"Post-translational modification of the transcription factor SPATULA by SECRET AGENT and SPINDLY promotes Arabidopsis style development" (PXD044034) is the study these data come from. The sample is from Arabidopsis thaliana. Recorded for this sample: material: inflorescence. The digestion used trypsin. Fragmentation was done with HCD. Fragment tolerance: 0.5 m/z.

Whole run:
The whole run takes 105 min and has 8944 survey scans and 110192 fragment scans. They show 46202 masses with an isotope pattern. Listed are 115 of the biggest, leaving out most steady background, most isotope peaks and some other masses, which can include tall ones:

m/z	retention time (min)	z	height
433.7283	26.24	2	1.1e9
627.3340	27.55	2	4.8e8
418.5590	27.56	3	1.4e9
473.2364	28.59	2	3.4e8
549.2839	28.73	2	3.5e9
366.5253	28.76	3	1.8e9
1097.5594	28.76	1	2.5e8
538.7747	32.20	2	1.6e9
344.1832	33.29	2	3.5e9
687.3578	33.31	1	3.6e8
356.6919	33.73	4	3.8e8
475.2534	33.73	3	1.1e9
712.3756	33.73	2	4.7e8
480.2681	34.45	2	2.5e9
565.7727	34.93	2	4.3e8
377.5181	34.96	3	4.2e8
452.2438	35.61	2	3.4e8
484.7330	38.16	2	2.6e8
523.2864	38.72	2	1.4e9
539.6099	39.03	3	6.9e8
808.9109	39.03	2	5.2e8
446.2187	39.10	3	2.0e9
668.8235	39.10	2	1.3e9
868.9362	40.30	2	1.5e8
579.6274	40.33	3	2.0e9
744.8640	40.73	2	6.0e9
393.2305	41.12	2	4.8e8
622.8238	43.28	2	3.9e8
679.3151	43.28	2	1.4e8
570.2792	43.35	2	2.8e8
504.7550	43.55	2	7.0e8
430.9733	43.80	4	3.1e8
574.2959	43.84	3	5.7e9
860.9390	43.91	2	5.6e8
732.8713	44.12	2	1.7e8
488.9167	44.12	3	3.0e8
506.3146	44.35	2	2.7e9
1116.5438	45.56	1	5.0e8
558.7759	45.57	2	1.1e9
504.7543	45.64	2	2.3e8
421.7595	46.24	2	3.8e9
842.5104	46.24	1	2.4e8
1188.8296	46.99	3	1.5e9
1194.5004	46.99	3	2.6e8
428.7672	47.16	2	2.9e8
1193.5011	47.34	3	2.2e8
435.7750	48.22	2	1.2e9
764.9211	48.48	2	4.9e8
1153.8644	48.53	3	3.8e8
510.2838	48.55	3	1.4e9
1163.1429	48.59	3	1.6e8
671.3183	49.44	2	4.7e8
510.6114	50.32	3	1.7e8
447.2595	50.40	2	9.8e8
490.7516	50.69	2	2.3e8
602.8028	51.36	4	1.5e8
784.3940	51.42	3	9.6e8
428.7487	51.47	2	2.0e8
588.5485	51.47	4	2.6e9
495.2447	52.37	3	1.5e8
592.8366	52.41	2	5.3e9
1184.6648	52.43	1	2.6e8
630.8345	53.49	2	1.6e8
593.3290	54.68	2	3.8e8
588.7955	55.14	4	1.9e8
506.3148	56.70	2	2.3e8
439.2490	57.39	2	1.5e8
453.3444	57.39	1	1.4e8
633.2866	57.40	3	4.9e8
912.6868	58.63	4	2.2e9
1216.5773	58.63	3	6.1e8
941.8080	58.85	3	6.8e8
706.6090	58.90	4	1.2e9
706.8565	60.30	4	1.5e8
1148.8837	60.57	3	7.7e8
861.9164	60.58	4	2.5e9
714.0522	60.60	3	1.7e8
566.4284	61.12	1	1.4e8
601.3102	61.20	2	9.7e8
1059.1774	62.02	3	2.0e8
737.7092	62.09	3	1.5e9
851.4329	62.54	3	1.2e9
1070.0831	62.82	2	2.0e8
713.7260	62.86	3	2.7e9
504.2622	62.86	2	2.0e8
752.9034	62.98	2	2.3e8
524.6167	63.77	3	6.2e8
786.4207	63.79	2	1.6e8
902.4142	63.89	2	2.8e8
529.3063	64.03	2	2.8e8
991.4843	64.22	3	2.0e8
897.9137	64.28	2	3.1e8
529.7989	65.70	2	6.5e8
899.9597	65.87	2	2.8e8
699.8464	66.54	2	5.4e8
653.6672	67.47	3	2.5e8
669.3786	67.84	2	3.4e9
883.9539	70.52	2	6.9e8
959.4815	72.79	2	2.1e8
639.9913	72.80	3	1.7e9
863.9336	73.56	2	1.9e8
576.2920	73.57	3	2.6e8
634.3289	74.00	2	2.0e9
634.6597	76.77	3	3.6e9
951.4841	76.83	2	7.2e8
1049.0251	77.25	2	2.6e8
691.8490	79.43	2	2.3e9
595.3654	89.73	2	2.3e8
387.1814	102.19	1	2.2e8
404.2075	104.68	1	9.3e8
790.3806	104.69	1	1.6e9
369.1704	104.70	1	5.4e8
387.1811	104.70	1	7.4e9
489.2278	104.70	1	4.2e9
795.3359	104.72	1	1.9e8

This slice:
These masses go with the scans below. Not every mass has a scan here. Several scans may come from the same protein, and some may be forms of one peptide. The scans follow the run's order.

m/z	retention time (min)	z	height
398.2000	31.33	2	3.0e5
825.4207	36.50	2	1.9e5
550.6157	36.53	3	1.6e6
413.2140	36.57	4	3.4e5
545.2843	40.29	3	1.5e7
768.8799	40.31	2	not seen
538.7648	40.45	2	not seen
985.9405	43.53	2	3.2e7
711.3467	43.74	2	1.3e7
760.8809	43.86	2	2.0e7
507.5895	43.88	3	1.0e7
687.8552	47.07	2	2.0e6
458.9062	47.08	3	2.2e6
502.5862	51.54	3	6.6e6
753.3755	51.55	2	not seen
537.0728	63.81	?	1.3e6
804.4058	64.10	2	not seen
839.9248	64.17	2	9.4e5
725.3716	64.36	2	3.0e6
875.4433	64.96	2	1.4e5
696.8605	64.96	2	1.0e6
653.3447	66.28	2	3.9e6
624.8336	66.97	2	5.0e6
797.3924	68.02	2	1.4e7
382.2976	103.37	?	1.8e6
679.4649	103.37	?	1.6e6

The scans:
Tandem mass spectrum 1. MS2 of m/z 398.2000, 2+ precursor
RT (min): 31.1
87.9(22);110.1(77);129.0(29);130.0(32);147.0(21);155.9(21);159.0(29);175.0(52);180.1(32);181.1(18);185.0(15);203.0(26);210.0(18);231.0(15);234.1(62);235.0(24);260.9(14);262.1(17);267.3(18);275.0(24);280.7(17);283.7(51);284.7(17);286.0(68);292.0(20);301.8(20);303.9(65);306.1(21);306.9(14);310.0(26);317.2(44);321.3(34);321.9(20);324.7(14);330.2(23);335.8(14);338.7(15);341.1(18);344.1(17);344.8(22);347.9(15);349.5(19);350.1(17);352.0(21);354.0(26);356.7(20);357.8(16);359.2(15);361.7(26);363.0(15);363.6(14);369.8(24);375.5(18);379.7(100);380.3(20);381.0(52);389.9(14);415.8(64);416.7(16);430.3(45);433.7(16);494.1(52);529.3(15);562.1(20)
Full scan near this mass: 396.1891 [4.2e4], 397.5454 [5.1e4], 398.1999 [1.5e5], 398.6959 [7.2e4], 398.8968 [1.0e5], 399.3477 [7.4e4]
Fragment assignments:
234.1 y2
381.0 y3
175.0 a2
494.1 y4
203.0 b2
87.9 a1
147.0 y1
562.1 b5
185.0 b2-H2O
Rank 1: DSVLM[Oxidation]SK
Confidence: near certain, 99%

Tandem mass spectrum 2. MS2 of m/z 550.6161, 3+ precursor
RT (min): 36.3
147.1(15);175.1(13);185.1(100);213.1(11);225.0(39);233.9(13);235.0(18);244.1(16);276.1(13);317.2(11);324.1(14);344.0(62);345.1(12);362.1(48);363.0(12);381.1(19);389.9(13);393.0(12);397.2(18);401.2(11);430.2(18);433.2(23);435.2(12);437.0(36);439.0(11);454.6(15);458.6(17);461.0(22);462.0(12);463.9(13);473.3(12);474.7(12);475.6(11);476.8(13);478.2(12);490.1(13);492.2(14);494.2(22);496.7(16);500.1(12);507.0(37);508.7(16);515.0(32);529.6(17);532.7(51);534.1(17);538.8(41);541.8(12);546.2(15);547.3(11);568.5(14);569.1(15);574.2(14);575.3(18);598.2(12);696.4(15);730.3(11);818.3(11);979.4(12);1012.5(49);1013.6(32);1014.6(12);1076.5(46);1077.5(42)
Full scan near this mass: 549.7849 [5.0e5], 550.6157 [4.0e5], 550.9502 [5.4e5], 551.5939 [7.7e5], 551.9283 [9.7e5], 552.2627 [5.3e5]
Against scan 1, the neutral mass is about 854.44 Da heavier. The peaks in common include that scan's y1, y2, y3 and y4.
Fragment assignments:
185.1 a2
1076.5 y10
538.8 y10^2
437.0 b4
494.2 y4
381.1 y3
575.3 y5-H2O
529.6 b10^2 or y10-H2O^2
147.1 y1
574.2 b5
233.9 y2
476.8 b9-H2O^2
490.1 y9^2
979.4 y9
213.1 b2
Rank 1: LVSHHPPSDSVLM[Oxidation]SK
Confidence: near certain, 99%

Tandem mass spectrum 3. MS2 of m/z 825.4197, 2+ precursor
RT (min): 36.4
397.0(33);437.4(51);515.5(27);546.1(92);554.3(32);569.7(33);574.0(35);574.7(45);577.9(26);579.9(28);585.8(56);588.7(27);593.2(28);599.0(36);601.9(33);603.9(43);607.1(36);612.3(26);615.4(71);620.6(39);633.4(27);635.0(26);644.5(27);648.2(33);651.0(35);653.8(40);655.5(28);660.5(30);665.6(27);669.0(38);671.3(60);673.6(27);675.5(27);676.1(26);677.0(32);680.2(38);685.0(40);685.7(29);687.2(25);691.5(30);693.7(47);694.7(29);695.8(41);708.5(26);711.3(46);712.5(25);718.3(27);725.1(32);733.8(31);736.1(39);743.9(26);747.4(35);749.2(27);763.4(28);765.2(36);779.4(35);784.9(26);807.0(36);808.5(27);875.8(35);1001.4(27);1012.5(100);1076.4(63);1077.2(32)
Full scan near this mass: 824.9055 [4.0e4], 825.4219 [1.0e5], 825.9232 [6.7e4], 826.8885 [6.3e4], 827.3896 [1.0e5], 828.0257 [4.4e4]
Fragment assignments:
1076.4 y10
671.3 b6
680.2 y6
1077.2 y10 iso1
593.2 y5
676.1 y12^2
Rank 1: LVSHHPPSDSVLM[Oxidation]SK
Confidence: near certain, 98%

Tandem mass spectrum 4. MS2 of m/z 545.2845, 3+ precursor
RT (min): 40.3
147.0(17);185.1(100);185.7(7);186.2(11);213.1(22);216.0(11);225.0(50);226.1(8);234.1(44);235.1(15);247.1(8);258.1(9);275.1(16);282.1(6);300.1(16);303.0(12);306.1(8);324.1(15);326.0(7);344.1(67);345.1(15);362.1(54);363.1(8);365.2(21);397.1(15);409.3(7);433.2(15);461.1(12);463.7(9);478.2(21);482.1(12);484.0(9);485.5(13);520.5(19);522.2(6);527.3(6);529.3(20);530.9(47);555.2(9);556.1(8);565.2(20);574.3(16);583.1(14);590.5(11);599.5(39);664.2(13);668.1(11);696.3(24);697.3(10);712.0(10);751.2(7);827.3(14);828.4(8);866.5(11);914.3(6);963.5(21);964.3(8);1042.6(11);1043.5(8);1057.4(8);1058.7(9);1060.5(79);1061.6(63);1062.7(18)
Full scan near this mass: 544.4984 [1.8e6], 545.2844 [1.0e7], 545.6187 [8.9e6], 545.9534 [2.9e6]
Against scan 3, this peptide measures about 15.99 Da lighter. Shifted by that mass, divided by the ion's charge: that scan's y6 to 664.2, y10 to 1060.5, y12^2 to 668.1.
Fragment assignments:
185.1 a2
1060.5 y10
1061.6 y10 iso1
530.9 y10^2
234.1 y2
599.5 y11^2
213.1 b2
963.5 y9
365.2 y3
478.2 y4
529.3 b10^2
147.0 y1
574.3 b5
300.1 b3
664.2 y6
482.1 y9^2
866.5 y8
668.1 y12^2
216.0 y2-H2O
1057.4 b10
964.3 y9 iso1
409.3 a4
282.1 b3-H2O
Rank 1: LVSHHPPSDSVLMSK
Confidence: near certain, 99%

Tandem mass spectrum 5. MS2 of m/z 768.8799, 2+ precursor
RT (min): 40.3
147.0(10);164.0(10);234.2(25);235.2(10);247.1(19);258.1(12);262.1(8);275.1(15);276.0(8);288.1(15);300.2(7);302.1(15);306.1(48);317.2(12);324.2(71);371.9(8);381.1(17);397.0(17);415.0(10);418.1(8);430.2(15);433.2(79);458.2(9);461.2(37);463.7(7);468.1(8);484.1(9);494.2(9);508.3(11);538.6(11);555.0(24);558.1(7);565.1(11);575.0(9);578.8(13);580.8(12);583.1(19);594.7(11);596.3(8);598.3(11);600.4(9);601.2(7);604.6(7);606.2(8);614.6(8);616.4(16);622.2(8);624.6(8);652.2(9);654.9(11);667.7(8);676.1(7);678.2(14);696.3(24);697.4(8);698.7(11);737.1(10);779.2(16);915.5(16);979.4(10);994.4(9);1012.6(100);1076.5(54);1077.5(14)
Compared with scan 3, the neutral mass is about 113.08 Da lighter. Shared peaks include that scan's y10 and y12^2. Shifted by that mass: that scan's b6 to 558.1 (b5 here).
Fragment assignments:
433.2 a4
324.2 b3
1076.5 y10
306.1 b3-H2O
461.2 b4
234.2 y2
381.1 y3
1077.5 y10 iso1
979.4 y9
147.0 y1
494.2 y4
676.1 y12^2
558.1 b5
Rank 1: VSHHPPSDSVLM[Oxidation]SK
Confidence: near certain, 99%

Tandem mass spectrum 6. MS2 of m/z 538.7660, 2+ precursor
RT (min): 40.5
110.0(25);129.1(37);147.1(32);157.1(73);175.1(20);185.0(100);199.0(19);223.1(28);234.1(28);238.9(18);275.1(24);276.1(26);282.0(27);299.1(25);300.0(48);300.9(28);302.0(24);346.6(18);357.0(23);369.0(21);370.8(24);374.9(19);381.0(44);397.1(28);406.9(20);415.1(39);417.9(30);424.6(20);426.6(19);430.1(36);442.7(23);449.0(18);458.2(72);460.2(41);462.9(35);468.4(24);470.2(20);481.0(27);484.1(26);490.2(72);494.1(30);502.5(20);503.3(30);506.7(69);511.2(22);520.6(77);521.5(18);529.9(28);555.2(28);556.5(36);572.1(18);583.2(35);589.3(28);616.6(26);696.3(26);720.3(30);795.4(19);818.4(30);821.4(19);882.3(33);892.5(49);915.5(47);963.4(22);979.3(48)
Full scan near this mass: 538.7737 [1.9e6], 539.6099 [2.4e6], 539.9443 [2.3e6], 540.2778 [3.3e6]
Relative to scan 1, this peptide measures about 281.13 Da heavier. Recurring here: that scan's y1, y2, y3 and y4. Moved by the same mass: that scan's b2 to 484.1 (b5 here).
Fragment assignments:
490.2 y9^2
979.3 y9
381.0 y3
129.1 y1-H2O
583.2 b6
882.3 y8
147.1 y1
494.1 y4
397.1 b4
529.9 parent-H2O^2
234.1 y2
555.2 a6
282.0 b3
484.1 b5
696.3 b7
369.0 a4
795.4 y7
Rank 1: PPSDSVLM[Oxidation]SK
Confidence: very likely, 90%

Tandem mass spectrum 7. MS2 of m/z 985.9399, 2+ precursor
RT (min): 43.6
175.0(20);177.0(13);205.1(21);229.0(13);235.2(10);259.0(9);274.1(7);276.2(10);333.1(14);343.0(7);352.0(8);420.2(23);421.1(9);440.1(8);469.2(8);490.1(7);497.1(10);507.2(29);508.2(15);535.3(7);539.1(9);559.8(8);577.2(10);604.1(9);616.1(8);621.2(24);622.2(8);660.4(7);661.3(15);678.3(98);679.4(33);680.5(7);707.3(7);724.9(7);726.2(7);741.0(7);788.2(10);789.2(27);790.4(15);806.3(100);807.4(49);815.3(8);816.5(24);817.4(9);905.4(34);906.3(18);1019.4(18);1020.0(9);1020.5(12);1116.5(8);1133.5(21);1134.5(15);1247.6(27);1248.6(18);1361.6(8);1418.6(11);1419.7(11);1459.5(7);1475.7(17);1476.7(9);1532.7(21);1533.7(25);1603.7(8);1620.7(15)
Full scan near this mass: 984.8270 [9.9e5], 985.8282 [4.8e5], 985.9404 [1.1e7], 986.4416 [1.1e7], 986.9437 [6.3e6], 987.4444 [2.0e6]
Fragment assignments:
806.3 y8
678.3 y7
807.4 y8 iso1
905.4 y9
679.4 y7 iso1
507.2 y5
1247.6 y12
1533.7 b16-H2O
621.2 y6
420.2 y4
1532.7 y16
205.1 b2
1133.5 y11
175.0 y1
906.3 y9 iso1
1019.4 y10
1248.6 y12 iso1
1475.7 y15
1620.7 b17-H2O
1134.5 y11 iso1
661.3 y7-NH3
333.1 y3
177.0 a2
1419.7 y14 iso1
1418.6 y14
276.2 y2
259.0 y2-NH3
1476.7 y15 iso1
1116.5 y11-NH3
352.0 b3
1361.6 y13
622.2 y6 iso1
535.3 b6-H2O
707.3 b8-NH3
490.1 y5-NH3
660.4 y7-H2O
Rank 1: FGFSGGGNNNNVQGNSSGTR
Confidence: near certain, 99%

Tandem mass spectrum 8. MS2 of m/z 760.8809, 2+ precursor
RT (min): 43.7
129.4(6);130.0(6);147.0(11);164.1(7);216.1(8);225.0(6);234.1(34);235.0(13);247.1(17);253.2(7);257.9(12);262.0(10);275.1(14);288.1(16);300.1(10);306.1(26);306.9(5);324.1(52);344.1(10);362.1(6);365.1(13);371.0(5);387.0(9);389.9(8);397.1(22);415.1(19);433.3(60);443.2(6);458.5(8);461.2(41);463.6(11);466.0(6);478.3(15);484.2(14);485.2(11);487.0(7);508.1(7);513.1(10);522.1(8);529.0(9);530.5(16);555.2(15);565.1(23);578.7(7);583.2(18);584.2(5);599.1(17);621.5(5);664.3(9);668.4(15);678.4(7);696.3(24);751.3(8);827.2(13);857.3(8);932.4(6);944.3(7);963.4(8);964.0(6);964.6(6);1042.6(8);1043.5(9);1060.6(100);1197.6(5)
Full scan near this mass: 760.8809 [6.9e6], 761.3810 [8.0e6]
Relative to scan 5, this peptide measures about 16.00 Da lighter. The peaks in common include that scan's b3, b4, y1 and y2. Shifted by that mass: scan 5's y3 to 365.1, y4 to 478.3, y9 to 963.4, y10 to 1060.6.
Fragment assignments:
1060.6 y10
433.3 a4 or y8^2
324.1 b3
461.2 b4
234.1 y2
306.1 b3-H2O
599.1 y11^2
478.3 y4
365.1 y3
147.0 y1
1043.5 b10
664.3 y6
1042.6 y10-H2O
857.3 b8
963.4 y9
216.1 y2-H2O
944.3 b9
443.2 b4-H2O
130.0 y1-NH3
1197.6 y11
Rank 1: VSHHPPSDSVLMSK
Confidence: near certain, 99%

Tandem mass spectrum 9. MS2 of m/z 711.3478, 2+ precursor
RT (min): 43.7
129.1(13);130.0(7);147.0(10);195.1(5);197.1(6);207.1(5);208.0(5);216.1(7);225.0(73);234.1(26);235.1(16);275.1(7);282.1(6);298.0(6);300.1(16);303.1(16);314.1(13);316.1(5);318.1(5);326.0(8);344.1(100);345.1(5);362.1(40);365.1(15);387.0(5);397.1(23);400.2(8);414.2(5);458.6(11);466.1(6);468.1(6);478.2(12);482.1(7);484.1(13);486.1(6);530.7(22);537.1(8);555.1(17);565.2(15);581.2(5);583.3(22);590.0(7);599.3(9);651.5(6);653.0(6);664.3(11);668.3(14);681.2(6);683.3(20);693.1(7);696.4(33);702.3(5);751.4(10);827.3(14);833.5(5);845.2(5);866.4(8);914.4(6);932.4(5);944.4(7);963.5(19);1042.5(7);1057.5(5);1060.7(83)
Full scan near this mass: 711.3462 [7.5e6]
Compared with scan 8, the neutral mass is about 99.07 Da lighter. Recurring here: that scan's y1, y2, y3, y4, y6, y9, y10 and y11^2. Shifted by that mass: that scan's b3 to 225.0 (b2 here), b4 to 362.1 (b3 here), b9 to 845.2 (b8 here), b10 to 944.4 (b9 here).
Fragment assignments:
344.1 b3-H2O
1060.7 y10
225.0 b2
362.1 b3
234.1 y2
530.7 y10^2
963.5 y9
365.1 y3
827.3 b8-H2O
129.1 y1-H2O
478.2 y4
664.3 y6
147.0 y1
599.3 y11^2
866.4 y8
1042.5 y10-H2O
944.4 b9
216.1 y2-H2O
197.1 a2
208.0 b2-NH3
702.3 parent-H2O^2
845.2 b8
1057.5 b10
207.1 b2-H2O
Rank 1: SHHPPSDSVLMSK
Confidence: near certain, 99%

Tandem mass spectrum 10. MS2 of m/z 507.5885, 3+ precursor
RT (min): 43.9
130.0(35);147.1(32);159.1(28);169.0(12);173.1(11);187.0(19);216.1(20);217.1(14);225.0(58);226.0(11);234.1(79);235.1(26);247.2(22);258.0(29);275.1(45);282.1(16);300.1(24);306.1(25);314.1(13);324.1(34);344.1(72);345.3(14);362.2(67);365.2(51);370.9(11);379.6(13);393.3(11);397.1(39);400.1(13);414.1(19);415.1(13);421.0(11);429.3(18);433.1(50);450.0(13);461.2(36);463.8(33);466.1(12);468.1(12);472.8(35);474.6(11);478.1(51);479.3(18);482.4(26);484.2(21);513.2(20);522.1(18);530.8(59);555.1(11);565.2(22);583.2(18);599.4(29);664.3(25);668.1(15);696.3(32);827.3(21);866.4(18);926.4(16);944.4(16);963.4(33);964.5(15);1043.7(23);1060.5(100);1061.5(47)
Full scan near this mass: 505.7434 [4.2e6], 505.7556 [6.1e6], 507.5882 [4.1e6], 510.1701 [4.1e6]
The same neutral mass as scan 8, at another charge and at about the same time. The peaks in common include that scan's y1, y2, y3, y4, y6, y9, y10 and y11^2.
Fragment assignments:
1060.5 y10
234.1 y2
530.8 y10^2
478.1 y4
365.2 y3
1061.5 y10 iso1
461.2 b4
130.0 y1-NH3
472.8 b9^2
324.1 b3
463.8 b9-H2O^2
963.4 y9
147.1 y1
599.4 y11^2
159.1 a2
482.4 y9^2
306.1 b3-H2O
664.3 y6
216.1 y2-H2O
513.2 b10-H2O^2
187.0 b2
866.4 y8
429.3 b8^2
944.4 b9
926.4 b9-H2O
964.5 y9 iso1
668.1 y12^2
400.1 y11^3
169.0 b2-H2O
Rank 1: VSHHPPSDSVLMSK
Confidence: near certain, 99%

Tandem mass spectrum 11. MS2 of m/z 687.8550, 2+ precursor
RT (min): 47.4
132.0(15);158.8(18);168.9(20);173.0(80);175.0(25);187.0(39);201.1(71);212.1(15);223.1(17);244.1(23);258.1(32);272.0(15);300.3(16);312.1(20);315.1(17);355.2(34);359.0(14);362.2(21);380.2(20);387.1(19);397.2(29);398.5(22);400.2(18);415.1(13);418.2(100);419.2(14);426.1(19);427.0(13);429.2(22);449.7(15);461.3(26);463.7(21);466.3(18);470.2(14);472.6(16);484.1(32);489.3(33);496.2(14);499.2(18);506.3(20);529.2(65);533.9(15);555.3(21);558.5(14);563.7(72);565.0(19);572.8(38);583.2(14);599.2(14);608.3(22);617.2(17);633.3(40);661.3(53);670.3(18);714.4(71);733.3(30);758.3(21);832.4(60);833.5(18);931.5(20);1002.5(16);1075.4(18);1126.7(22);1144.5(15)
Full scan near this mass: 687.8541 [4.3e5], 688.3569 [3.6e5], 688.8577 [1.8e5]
Fragment assignments:
173.0 a2
714.4 y7
201.1 b2
529.2 b10^2 or y10-H2O^2
661.3 b6
572.8 b11^2
758.3 b7
506.3 b5-H2O
387.1 b4
1075.4 y10
617.2 y6
300.3 b3
1144.5 b11
272.0 a3
132.0 y1
599.2 y6-H2O
496.2 a5
415.1 y4-H2O
Rank 1: SLVSHHPPSDSVL
Confidence: near certain, 99%

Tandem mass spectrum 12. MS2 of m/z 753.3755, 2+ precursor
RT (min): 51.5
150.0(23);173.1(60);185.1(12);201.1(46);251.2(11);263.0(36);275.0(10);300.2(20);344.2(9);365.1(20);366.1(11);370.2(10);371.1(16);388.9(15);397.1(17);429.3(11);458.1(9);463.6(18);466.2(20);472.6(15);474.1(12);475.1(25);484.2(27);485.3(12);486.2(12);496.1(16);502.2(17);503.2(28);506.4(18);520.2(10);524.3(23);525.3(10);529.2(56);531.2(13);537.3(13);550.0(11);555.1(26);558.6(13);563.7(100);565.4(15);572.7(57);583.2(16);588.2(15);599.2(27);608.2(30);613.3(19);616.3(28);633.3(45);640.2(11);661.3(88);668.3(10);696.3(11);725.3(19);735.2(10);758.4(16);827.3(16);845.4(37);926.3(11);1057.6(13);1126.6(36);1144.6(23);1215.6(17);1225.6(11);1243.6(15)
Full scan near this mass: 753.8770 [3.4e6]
Against scan 11, this peptide measures about 131.04 Da heavier. Recurring here: scan 11's b2, b3, b6, b7, b11 and b11^2. Moved by the same mass: that scan's y1 to 263.0 (y2 here), y7 to 845.4 (y8 here).
Fragment assignments:
661.3 b6
173.1 a2
572.7 b11^2
529.2 b10^2
201.1 b2
633.3 a6
845.4 y8
263.0 y2
524.3 b5
1144.6 b11
150.0 y1
300.2 b3
1215.6 a12
758.4 b7
1243.6 b12
1057.6 b10
1225.6 b12-H2O
525.3 b5 iso1
344.2 y3-H2O
Rank 1: SLVSHHPPSDSVLM
Confidence: near certain, 99%

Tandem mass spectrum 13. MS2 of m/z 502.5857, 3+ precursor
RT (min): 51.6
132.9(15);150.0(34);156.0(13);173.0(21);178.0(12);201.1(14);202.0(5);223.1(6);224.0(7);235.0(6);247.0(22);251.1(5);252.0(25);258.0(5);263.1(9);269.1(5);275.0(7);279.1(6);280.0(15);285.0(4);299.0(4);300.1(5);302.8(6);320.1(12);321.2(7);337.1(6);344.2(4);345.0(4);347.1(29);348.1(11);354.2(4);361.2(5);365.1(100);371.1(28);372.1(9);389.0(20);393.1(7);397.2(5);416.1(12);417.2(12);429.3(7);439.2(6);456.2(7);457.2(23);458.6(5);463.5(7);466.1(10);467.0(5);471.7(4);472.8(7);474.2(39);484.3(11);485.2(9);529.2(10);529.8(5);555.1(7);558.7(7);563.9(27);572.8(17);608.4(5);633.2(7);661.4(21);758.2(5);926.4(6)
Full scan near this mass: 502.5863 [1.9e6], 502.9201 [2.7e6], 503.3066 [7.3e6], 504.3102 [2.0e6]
The same neutral mass as scan 12, in a different charge state and at about the same time. The peaks in common include that scan's b2, b3, b6, b7, b10^2, b11^2, y1 and y2.
Fragment assignments:
150.0 y1
563.9 b11-H2O^2 or y5
661.4 b6
173.0 a2
572.8 b11^2
201.1 b2
529.2 b10^2
263.1 y2
300.1 b3
758.2 b7
344.2 y3-H2O
471.7 b9^2
Rank 1: SLVSHHPPSDSVLM
Confidence: near certain, 99%

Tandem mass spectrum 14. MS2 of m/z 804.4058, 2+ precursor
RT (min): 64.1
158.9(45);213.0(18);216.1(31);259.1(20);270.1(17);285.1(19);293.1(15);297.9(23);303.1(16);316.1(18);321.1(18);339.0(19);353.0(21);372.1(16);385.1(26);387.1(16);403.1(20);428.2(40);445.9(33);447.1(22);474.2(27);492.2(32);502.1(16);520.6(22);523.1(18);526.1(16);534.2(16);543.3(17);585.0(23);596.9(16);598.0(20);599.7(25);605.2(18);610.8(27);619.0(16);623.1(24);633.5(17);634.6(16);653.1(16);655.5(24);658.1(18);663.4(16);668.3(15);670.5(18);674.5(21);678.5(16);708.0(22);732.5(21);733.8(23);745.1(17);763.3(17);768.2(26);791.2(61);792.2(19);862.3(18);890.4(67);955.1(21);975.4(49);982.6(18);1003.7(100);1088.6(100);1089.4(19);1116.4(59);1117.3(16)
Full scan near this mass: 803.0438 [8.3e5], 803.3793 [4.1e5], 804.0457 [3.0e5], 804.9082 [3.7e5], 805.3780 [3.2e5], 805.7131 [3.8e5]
Fragment assignments:
1003.7 b9
890.4 b8
791.2 b7
1116.4 b10
428.2 b4
445.9 b8^2
492.2 y7
474.2 y7-H2O
285.1 a3
792.2 b7 iso1
605.2 y8
321.1 y4
763.3 a7
1117.3 b10 iso1
303.1 y4-H2O
Rank 1: RVGDFSEVLIGGGSGSA
Confidence: likely, 80%
Alternative assignments: something else (long shot, 20%)

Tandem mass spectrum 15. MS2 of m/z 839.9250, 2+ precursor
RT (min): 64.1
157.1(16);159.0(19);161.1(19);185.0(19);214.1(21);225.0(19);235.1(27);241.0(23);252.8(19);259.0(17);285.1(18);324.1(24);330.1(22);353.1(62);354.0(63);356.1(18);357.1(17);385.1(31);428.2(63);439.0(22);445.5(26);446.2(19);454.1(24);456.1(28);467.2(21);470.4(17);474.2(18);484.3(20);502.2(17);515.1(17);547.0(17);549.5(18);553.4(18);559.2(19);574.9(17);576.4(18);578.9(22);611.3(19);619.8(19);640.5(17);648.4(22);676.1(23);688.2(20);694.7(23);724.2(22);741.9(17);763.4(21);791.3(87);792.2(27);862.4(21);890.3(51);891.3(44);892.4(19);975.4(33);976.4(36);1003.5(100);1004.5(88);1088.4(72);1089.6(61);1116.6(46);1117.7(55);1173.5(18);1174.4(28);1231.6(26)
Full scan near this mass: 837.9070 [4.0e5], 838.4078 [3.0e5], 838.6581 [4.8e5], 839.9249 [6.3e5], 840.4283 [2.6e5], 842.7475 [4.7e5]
Fragment assignments:
1003.5 b9
791.3 b7
428.2 b4
890.3 b8
1116.6 b10
792.2 b7 iso1
763.4 a7
862.4 a8
161.1 y2
1173.5 b11
Rank 1: RVGDFSEVLIGGGSGSAA
Confidence: near certain, 99%

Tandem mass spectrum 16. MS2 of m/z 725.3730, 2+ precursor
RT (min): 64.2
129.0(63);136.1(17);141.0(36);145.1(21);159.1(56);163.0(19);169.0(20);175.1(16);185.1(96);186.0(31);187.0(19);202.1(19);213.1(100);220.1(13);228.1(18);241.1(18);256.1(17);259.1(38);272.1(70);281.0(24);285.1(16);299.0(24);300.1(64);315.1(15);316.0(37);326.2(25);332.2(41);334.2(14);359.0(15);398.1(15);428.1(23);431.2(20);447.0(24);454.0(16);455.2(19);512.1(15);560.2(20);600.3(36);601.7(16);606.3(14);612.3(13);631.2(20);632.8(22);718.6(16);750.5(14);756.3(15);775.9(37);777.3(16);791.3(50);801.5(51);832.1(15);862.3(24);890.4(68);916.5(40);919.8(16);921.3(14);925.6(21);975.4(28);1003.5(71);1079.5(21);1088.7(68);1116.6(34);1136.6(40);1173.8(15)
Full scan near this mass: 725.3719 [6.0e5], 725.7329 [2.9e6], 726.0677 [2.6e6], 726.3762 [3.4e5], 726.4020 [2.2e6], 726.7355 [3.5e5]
Relative to scan 15, the neutral mass is about 229.10 Da lighter. The peaks in common include scan 15's b4, b7, b8, b9 and b10.
Fragment assignments:
1003.5 b9
890.4 b8
129.0 a1
791.3 b7
1116.6 b10
447.0 y6
428.1 b4
145.1 y2-H2O
560.2 y7
163.0 y2
202.1 y3-H2O
228.1 a2
256.1 b2
285.1 a3
334.2 y5
220.1 y3
Rank 1: RVGDFSEVLIGGGSG
Confidence: near certain, 99%

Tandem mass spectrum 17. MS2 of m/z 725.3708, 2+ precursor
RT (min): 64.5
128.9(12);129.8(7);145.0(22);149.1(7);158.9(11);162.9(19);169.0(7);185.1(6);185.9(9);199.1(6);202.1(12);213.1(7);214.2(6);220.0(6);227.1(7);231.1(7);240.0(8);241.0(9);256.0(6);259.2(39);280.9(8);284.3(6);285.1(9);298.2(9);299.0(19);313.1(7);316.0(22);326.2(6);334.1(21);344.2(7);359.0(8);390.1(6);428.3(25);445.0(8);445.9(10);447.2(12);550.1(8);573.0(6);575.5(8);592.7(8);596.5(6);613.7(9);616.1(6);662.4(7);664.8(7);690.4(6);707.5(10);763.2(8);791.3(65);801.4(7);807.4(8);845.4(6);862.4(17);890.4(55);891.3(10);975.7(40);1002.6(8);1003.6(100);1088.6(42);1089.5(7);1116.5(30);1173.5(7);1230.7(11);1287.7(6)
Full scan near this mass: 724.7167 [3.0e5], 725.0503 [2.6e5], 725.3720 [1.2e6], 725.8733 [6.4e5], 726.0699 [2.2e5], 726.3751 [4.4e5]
The same precursor as scan 16 and at about the same time. The peaks in common include scan 16's b7, b8, b9, b10, y2, y3, y5 and y6.
Fragment assignments:
1003.6 b9
791.3 b7
890.4 b8
1088.6 a10
259.2 y4-H2O
1116.5 b10
428.3 b4
145.0 y2-H2O
316.0 y5-H2O
334.1 y5
162.9 y2
862.4 a8
202.1 y3-H2O
447.2 y6
1230.7 b12
891.3 b8 iso1
445.9 b8^2
285.1 a3
662.4 b6
313.1 b3
1173.5 b11
220.0 y3
256.0 b2
1287.7 b13
Rank 1: RVGDFSEVLIGGGSG
Confidence: near certain, 99%

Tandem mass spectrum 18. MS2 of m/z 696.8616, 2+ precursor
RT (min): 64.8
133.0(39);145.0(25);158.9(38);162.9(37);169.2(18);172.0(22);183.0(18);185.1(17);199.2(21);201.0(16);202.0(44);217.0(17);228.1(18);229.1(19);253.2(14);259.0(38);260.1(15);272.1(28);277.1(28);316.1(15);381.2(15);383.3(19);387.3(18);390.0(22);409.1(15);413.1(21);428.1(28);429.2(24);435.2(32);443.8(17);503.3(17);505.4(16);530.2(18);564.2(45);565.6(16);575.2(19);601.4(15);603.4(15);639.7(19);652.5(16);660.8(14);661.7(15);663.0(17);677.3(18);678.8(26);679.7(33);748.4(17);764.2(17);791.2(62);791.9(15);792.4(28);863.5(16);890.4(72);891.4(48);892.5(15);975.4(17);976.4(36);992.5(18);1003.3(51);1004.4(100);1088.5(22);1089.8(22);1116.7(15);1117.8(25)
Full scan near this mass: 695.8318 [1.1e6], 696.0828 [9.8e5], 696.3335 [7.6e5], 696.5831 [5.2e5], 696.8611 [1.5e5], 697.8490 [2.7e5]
Relative to scan 17, this peptide measures about 57.02 Da lighter. Shared peaks include scan 17's b4, b7, b8 and b9. Moved by the same mass: scan 17's y3 to 162.9 (y2 here), y5 to 277.1 (y4 here), y6 to 390.0 (y5 here).
Fragment assignments:
890.4 b8
791.2 b7
1003.3 b9
891.4 b8 iso1
202.0 y3-H2O
259.0 y4-H2O
162.9 y2
277.1 y4
428.1 b4
145.0 y2-H2O
1088.5 a10
390.0 y5
575.2 b5
228.1 a2
503.3 y6
975.4 a9
Rank 1: RVGDFSEVLIGGGS
Confidence: near certain, 99%

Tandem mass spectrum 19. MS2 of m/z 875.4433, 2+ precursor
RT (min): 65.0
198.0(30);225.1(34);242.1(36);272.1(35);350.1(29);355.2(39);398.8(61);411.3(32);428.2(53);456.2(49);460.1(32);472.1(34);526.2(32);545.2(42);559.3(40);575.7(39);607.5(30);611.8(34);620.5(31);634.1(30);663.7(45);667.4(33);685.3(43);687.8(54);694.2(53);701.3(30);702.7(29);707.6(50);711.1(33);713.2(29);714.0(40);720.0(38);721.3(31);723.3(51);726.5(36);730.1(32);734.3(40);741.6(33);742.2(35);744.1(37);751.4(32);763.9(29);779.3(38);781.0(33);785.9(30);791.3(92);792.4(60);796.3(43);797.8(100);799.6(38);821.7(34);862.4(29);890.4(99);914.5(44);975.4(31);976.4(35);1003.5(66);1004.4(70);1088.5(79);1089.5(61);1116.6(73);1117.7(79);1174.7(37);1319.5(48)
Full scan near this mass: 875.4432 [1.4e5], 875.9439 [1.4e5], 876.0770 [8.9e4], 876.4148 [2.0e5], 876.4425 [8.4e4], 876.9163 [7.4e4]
Relative to scan 15, the neutral mass is about 71.04 Da heavier. Shared peaks include scan 15's b4, b7, b8, b9 and b10.
Fragment assignments:
890.4 b8
791.3 b7
1088.5 y13
1116.6 b10
1003.5 b9
1089.5 y13 iso1
792.4 b7 iso1
428.2 b4
634.1 y9
862.4 a8
Rank 1: RVGDFSEVLIGGGSGSAAA
Confidence: very likely, 90%

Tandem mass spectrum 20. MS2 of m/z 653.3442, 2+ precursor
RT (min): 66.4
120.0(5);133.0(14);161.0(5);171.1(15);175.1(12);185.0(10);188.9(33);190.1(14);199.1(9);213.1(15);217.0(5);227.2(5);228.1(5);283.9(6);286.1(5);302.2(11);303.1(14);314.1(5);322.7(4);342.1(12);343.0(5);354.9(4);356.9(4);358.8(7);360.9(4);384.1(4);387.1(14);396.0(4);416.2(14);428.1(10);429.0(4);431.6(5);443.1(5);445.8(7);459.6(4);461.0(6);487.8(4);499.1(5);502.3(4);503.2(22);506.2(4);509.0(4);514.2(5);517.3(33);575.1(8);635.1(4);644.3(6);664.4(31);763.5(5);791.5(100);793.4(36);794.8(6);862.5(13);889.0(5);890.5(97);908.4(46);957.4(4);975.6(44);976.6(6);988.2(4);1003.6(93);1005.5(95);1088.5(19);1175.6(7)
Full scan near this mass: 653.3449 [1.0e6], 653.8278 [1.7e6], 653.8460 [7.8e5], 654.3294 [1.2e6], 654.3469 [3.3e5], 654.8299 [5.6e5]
Against scan 18, this peptide measures about 87.03 Da lighter. Recurring here: that scan's b4, b5, b7, b8 and b9. Moved by the same mass: scan 18's y5 to 303.1 (y4 here), y6 to 416.2 (y5 here).
Fragment assignments:
791.5 b7
890.5 b8
1003.6 b9
1088.5 a10
133.0 y2
303.1 y4
416.2 y5
862.5 a8
428.1 b4
575.1 b5
120.0 Imm-F
228.1 a2
429.0 b4 iso1
Rank 1: RVGDFSEVLIGGG
Confidence: near certain, 99%

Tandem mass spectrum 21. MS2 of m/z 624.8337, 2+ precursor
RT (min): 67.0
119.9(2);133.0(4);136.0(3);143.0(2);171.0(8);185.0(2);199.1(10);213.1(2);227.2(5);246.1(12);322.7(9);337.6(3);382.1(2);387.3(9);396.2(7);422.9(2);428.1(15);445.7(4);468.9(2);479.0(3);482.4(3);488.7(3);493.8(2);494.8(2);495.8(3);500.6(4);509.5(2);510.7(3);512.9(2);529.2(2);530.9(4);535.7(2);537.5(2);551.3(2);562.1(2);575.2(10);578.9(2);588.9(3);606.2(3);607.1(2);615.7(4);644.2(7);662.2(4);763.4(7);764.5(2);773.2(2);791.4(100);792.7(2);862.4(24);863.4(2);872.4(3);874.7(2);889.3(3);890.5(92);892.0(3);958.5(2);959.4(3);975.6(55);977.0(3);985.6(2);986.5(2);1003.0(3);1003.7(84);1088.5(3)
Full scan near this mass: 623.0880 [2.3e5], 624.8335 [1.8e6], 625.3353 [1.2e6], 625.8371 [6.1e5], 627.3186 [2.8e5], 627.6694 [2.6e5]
Against scan 20, the neutral mass is about 57.02 Da lighter. Recurring here: that scan's b4, b5, b7, b8, b9 and y2. Shifted by that mass: scan 20's y4 to 246.1 (y3 here).
Fragment assignments:
791.4 b7
890.5 b8
1003.7 b9
862.4 a8
428.1 b4
246.1 y3
575.2 b5
387.3 b7-H2O^2
322.7 b6-H2O^2
644.2 b6-H2O
763.4 a7
662.2 b6
133.0 y2
872.4 b8-H2O
773.2 b7-H2O
119.9 Imm-F
Rank 1: RVGDFSEVLIGG
Confidence: near certain, 99%

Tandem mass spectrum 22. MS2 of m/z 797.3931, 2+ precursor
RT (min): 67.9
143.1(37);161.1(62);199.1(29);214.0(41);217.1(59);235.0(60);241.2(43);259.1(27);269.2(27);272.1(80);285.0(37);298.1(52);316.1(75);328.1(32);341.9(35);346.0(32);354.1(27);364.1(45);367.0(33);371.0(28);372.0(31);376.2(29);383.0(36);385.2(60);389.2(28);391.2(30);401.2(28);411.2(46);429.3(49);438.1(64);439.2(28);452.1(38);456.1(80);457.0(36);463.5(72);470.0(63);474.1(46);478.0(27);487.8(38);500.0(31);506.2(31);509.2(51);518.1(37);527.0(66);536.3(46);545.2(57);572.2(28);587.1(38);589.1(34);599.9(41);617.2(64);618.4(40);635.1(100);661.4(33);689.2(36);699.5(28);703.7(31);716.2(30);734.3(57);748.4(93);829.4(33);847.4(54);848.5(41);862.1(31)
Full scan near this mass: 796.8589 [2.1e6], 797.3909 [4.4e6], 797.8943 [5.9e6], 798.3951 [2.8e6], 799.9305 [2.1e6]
Against scan 19, the neutral mass is about 156.10 Da lighter. Moved by the same mass: that scan's b4 to 272.1 (b3 here), b7 to 635.1 (b6 here), b8 to 734.3 (b7 here), b9 to 847.4 (b8 here).
Fragment assignments:
635.1 b6
272.1 b3
617.2 b6-H2O
161.1 y2
734.3 b7
847.4 b8
143.1 y2-H2O
829.4 b8-H2O
506.2 b5
391.2 a4
376.2 y5
401.2 b4-H2O
Rank 1: VGDFSEVLIGGGSGSAAA
Confidence: very likely, 90%

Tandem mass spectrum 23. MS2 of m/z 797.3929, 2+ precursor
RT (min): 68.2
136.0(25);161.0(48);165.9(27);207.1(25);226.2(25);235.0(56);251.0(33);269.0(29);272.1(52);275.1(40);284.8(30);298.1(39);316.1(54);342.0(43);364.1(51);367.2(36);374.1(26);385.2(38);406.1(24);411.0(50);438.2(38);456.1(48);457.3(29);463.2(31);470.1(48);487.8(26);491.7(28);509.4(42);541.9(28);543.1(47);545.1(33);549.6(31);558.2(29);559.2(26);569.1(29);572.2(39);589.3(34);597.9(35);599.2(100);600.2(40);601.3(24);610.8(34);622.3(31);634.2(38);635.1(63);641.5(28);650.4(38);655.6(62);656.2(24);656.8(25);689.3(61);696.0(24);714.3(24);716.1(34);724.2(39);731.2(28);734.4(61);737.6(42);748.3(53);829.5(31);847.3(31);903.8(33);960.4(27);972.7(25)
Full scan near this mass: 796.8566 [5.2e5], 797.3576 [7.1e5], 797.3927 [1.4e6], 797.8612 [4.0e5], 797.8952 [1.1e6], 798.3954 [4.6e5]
The same precursor as scan 22 and at about the same time. Shared peaks include scan 22's b3, b6, b7, b8 and y2.
Fragment assignments:
635.1 b6
734.4 b7
272.1 b3
161.0 y2
634.2 y9
847.3 b8
463.2 y6
960.4 b9
Rank 1: VGDFSEVLIGGGSGSAAA
Confidence: very likely, 90%

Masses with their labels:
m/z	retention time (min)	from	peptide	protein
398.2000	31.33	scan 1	DSVLM[Oxidation]SK	SPT
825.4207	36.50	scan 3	LVSHHPPSDSVLM[Oxidation]SK	SPT
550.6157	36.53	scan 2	LVSHHPPSDSVLM[Oxidation]SK	SPT
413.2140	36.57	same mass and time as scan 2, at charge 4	LVSHHPPSDSVLM[Oxidation]SK	SPT
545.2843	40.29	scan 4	LVSHHPPSDSVLMSK	SPT
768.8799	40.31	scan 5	VSHHPPSDSVLM[Oxidation]SK	SPT
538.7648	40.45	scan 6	PPSDSVLM[Oxidation]SK	SPT
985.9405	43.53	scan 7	FGFSGGGNNNNVQGNSSGTR	SPT
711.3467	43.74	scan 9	SHHPPSDSVLMSK	SPT
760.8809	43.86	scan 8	VSHHPPSDSVLMSK	SPT
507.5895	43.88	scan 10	VSHHPPSDSVLMSK	SPT
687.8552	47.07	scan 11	SLVSHHPPSDSVL	SPT
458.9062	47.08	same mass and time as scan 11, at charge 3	SLVSHHPPSDSVL	SPT
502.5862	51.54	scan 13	SLVSHHPPSDSVLM	SPT
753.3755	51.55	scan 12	SLVSHHPPSDSVLM	SPT
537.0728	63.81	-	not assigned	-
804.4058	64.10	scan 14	RVGDFSEVLIGGGSGSA (uncertain)	SPT, if the peptide is right
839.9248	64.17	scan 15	RVGDFSEVLIGGGSGSAA	SPT
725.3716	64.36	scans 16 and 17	RVGDFSEVLIGGGSG	SPT
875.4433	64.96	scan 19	RVGDFSEVLIGGGSGSAAA	SPT
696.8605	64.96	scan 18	RVGDFSEVLIGGGS	SPT
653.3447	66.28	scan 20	RVGDFSEVLIGGG	SPT
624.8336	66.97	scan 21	RVGDFSEVLIGG	SPT
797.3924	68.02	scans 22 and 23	VGDFSEVLIGGGSGSAAA	SPT
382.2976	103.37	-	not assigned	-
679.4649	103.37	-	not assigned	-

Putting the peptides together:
- Scans 1, 2, 3, 4, 5, 6, 7, 8, 9, 10, 11, 12, 13, 15, 16, 17, 18, 19, 20, 21, 22 and 23: 15 peptides of Transcription factor SPATULA (SPT, Q9FUA4). These scans cover residues 94-128 and 130-149 of its 373 residues. Scan 14 may belong here too.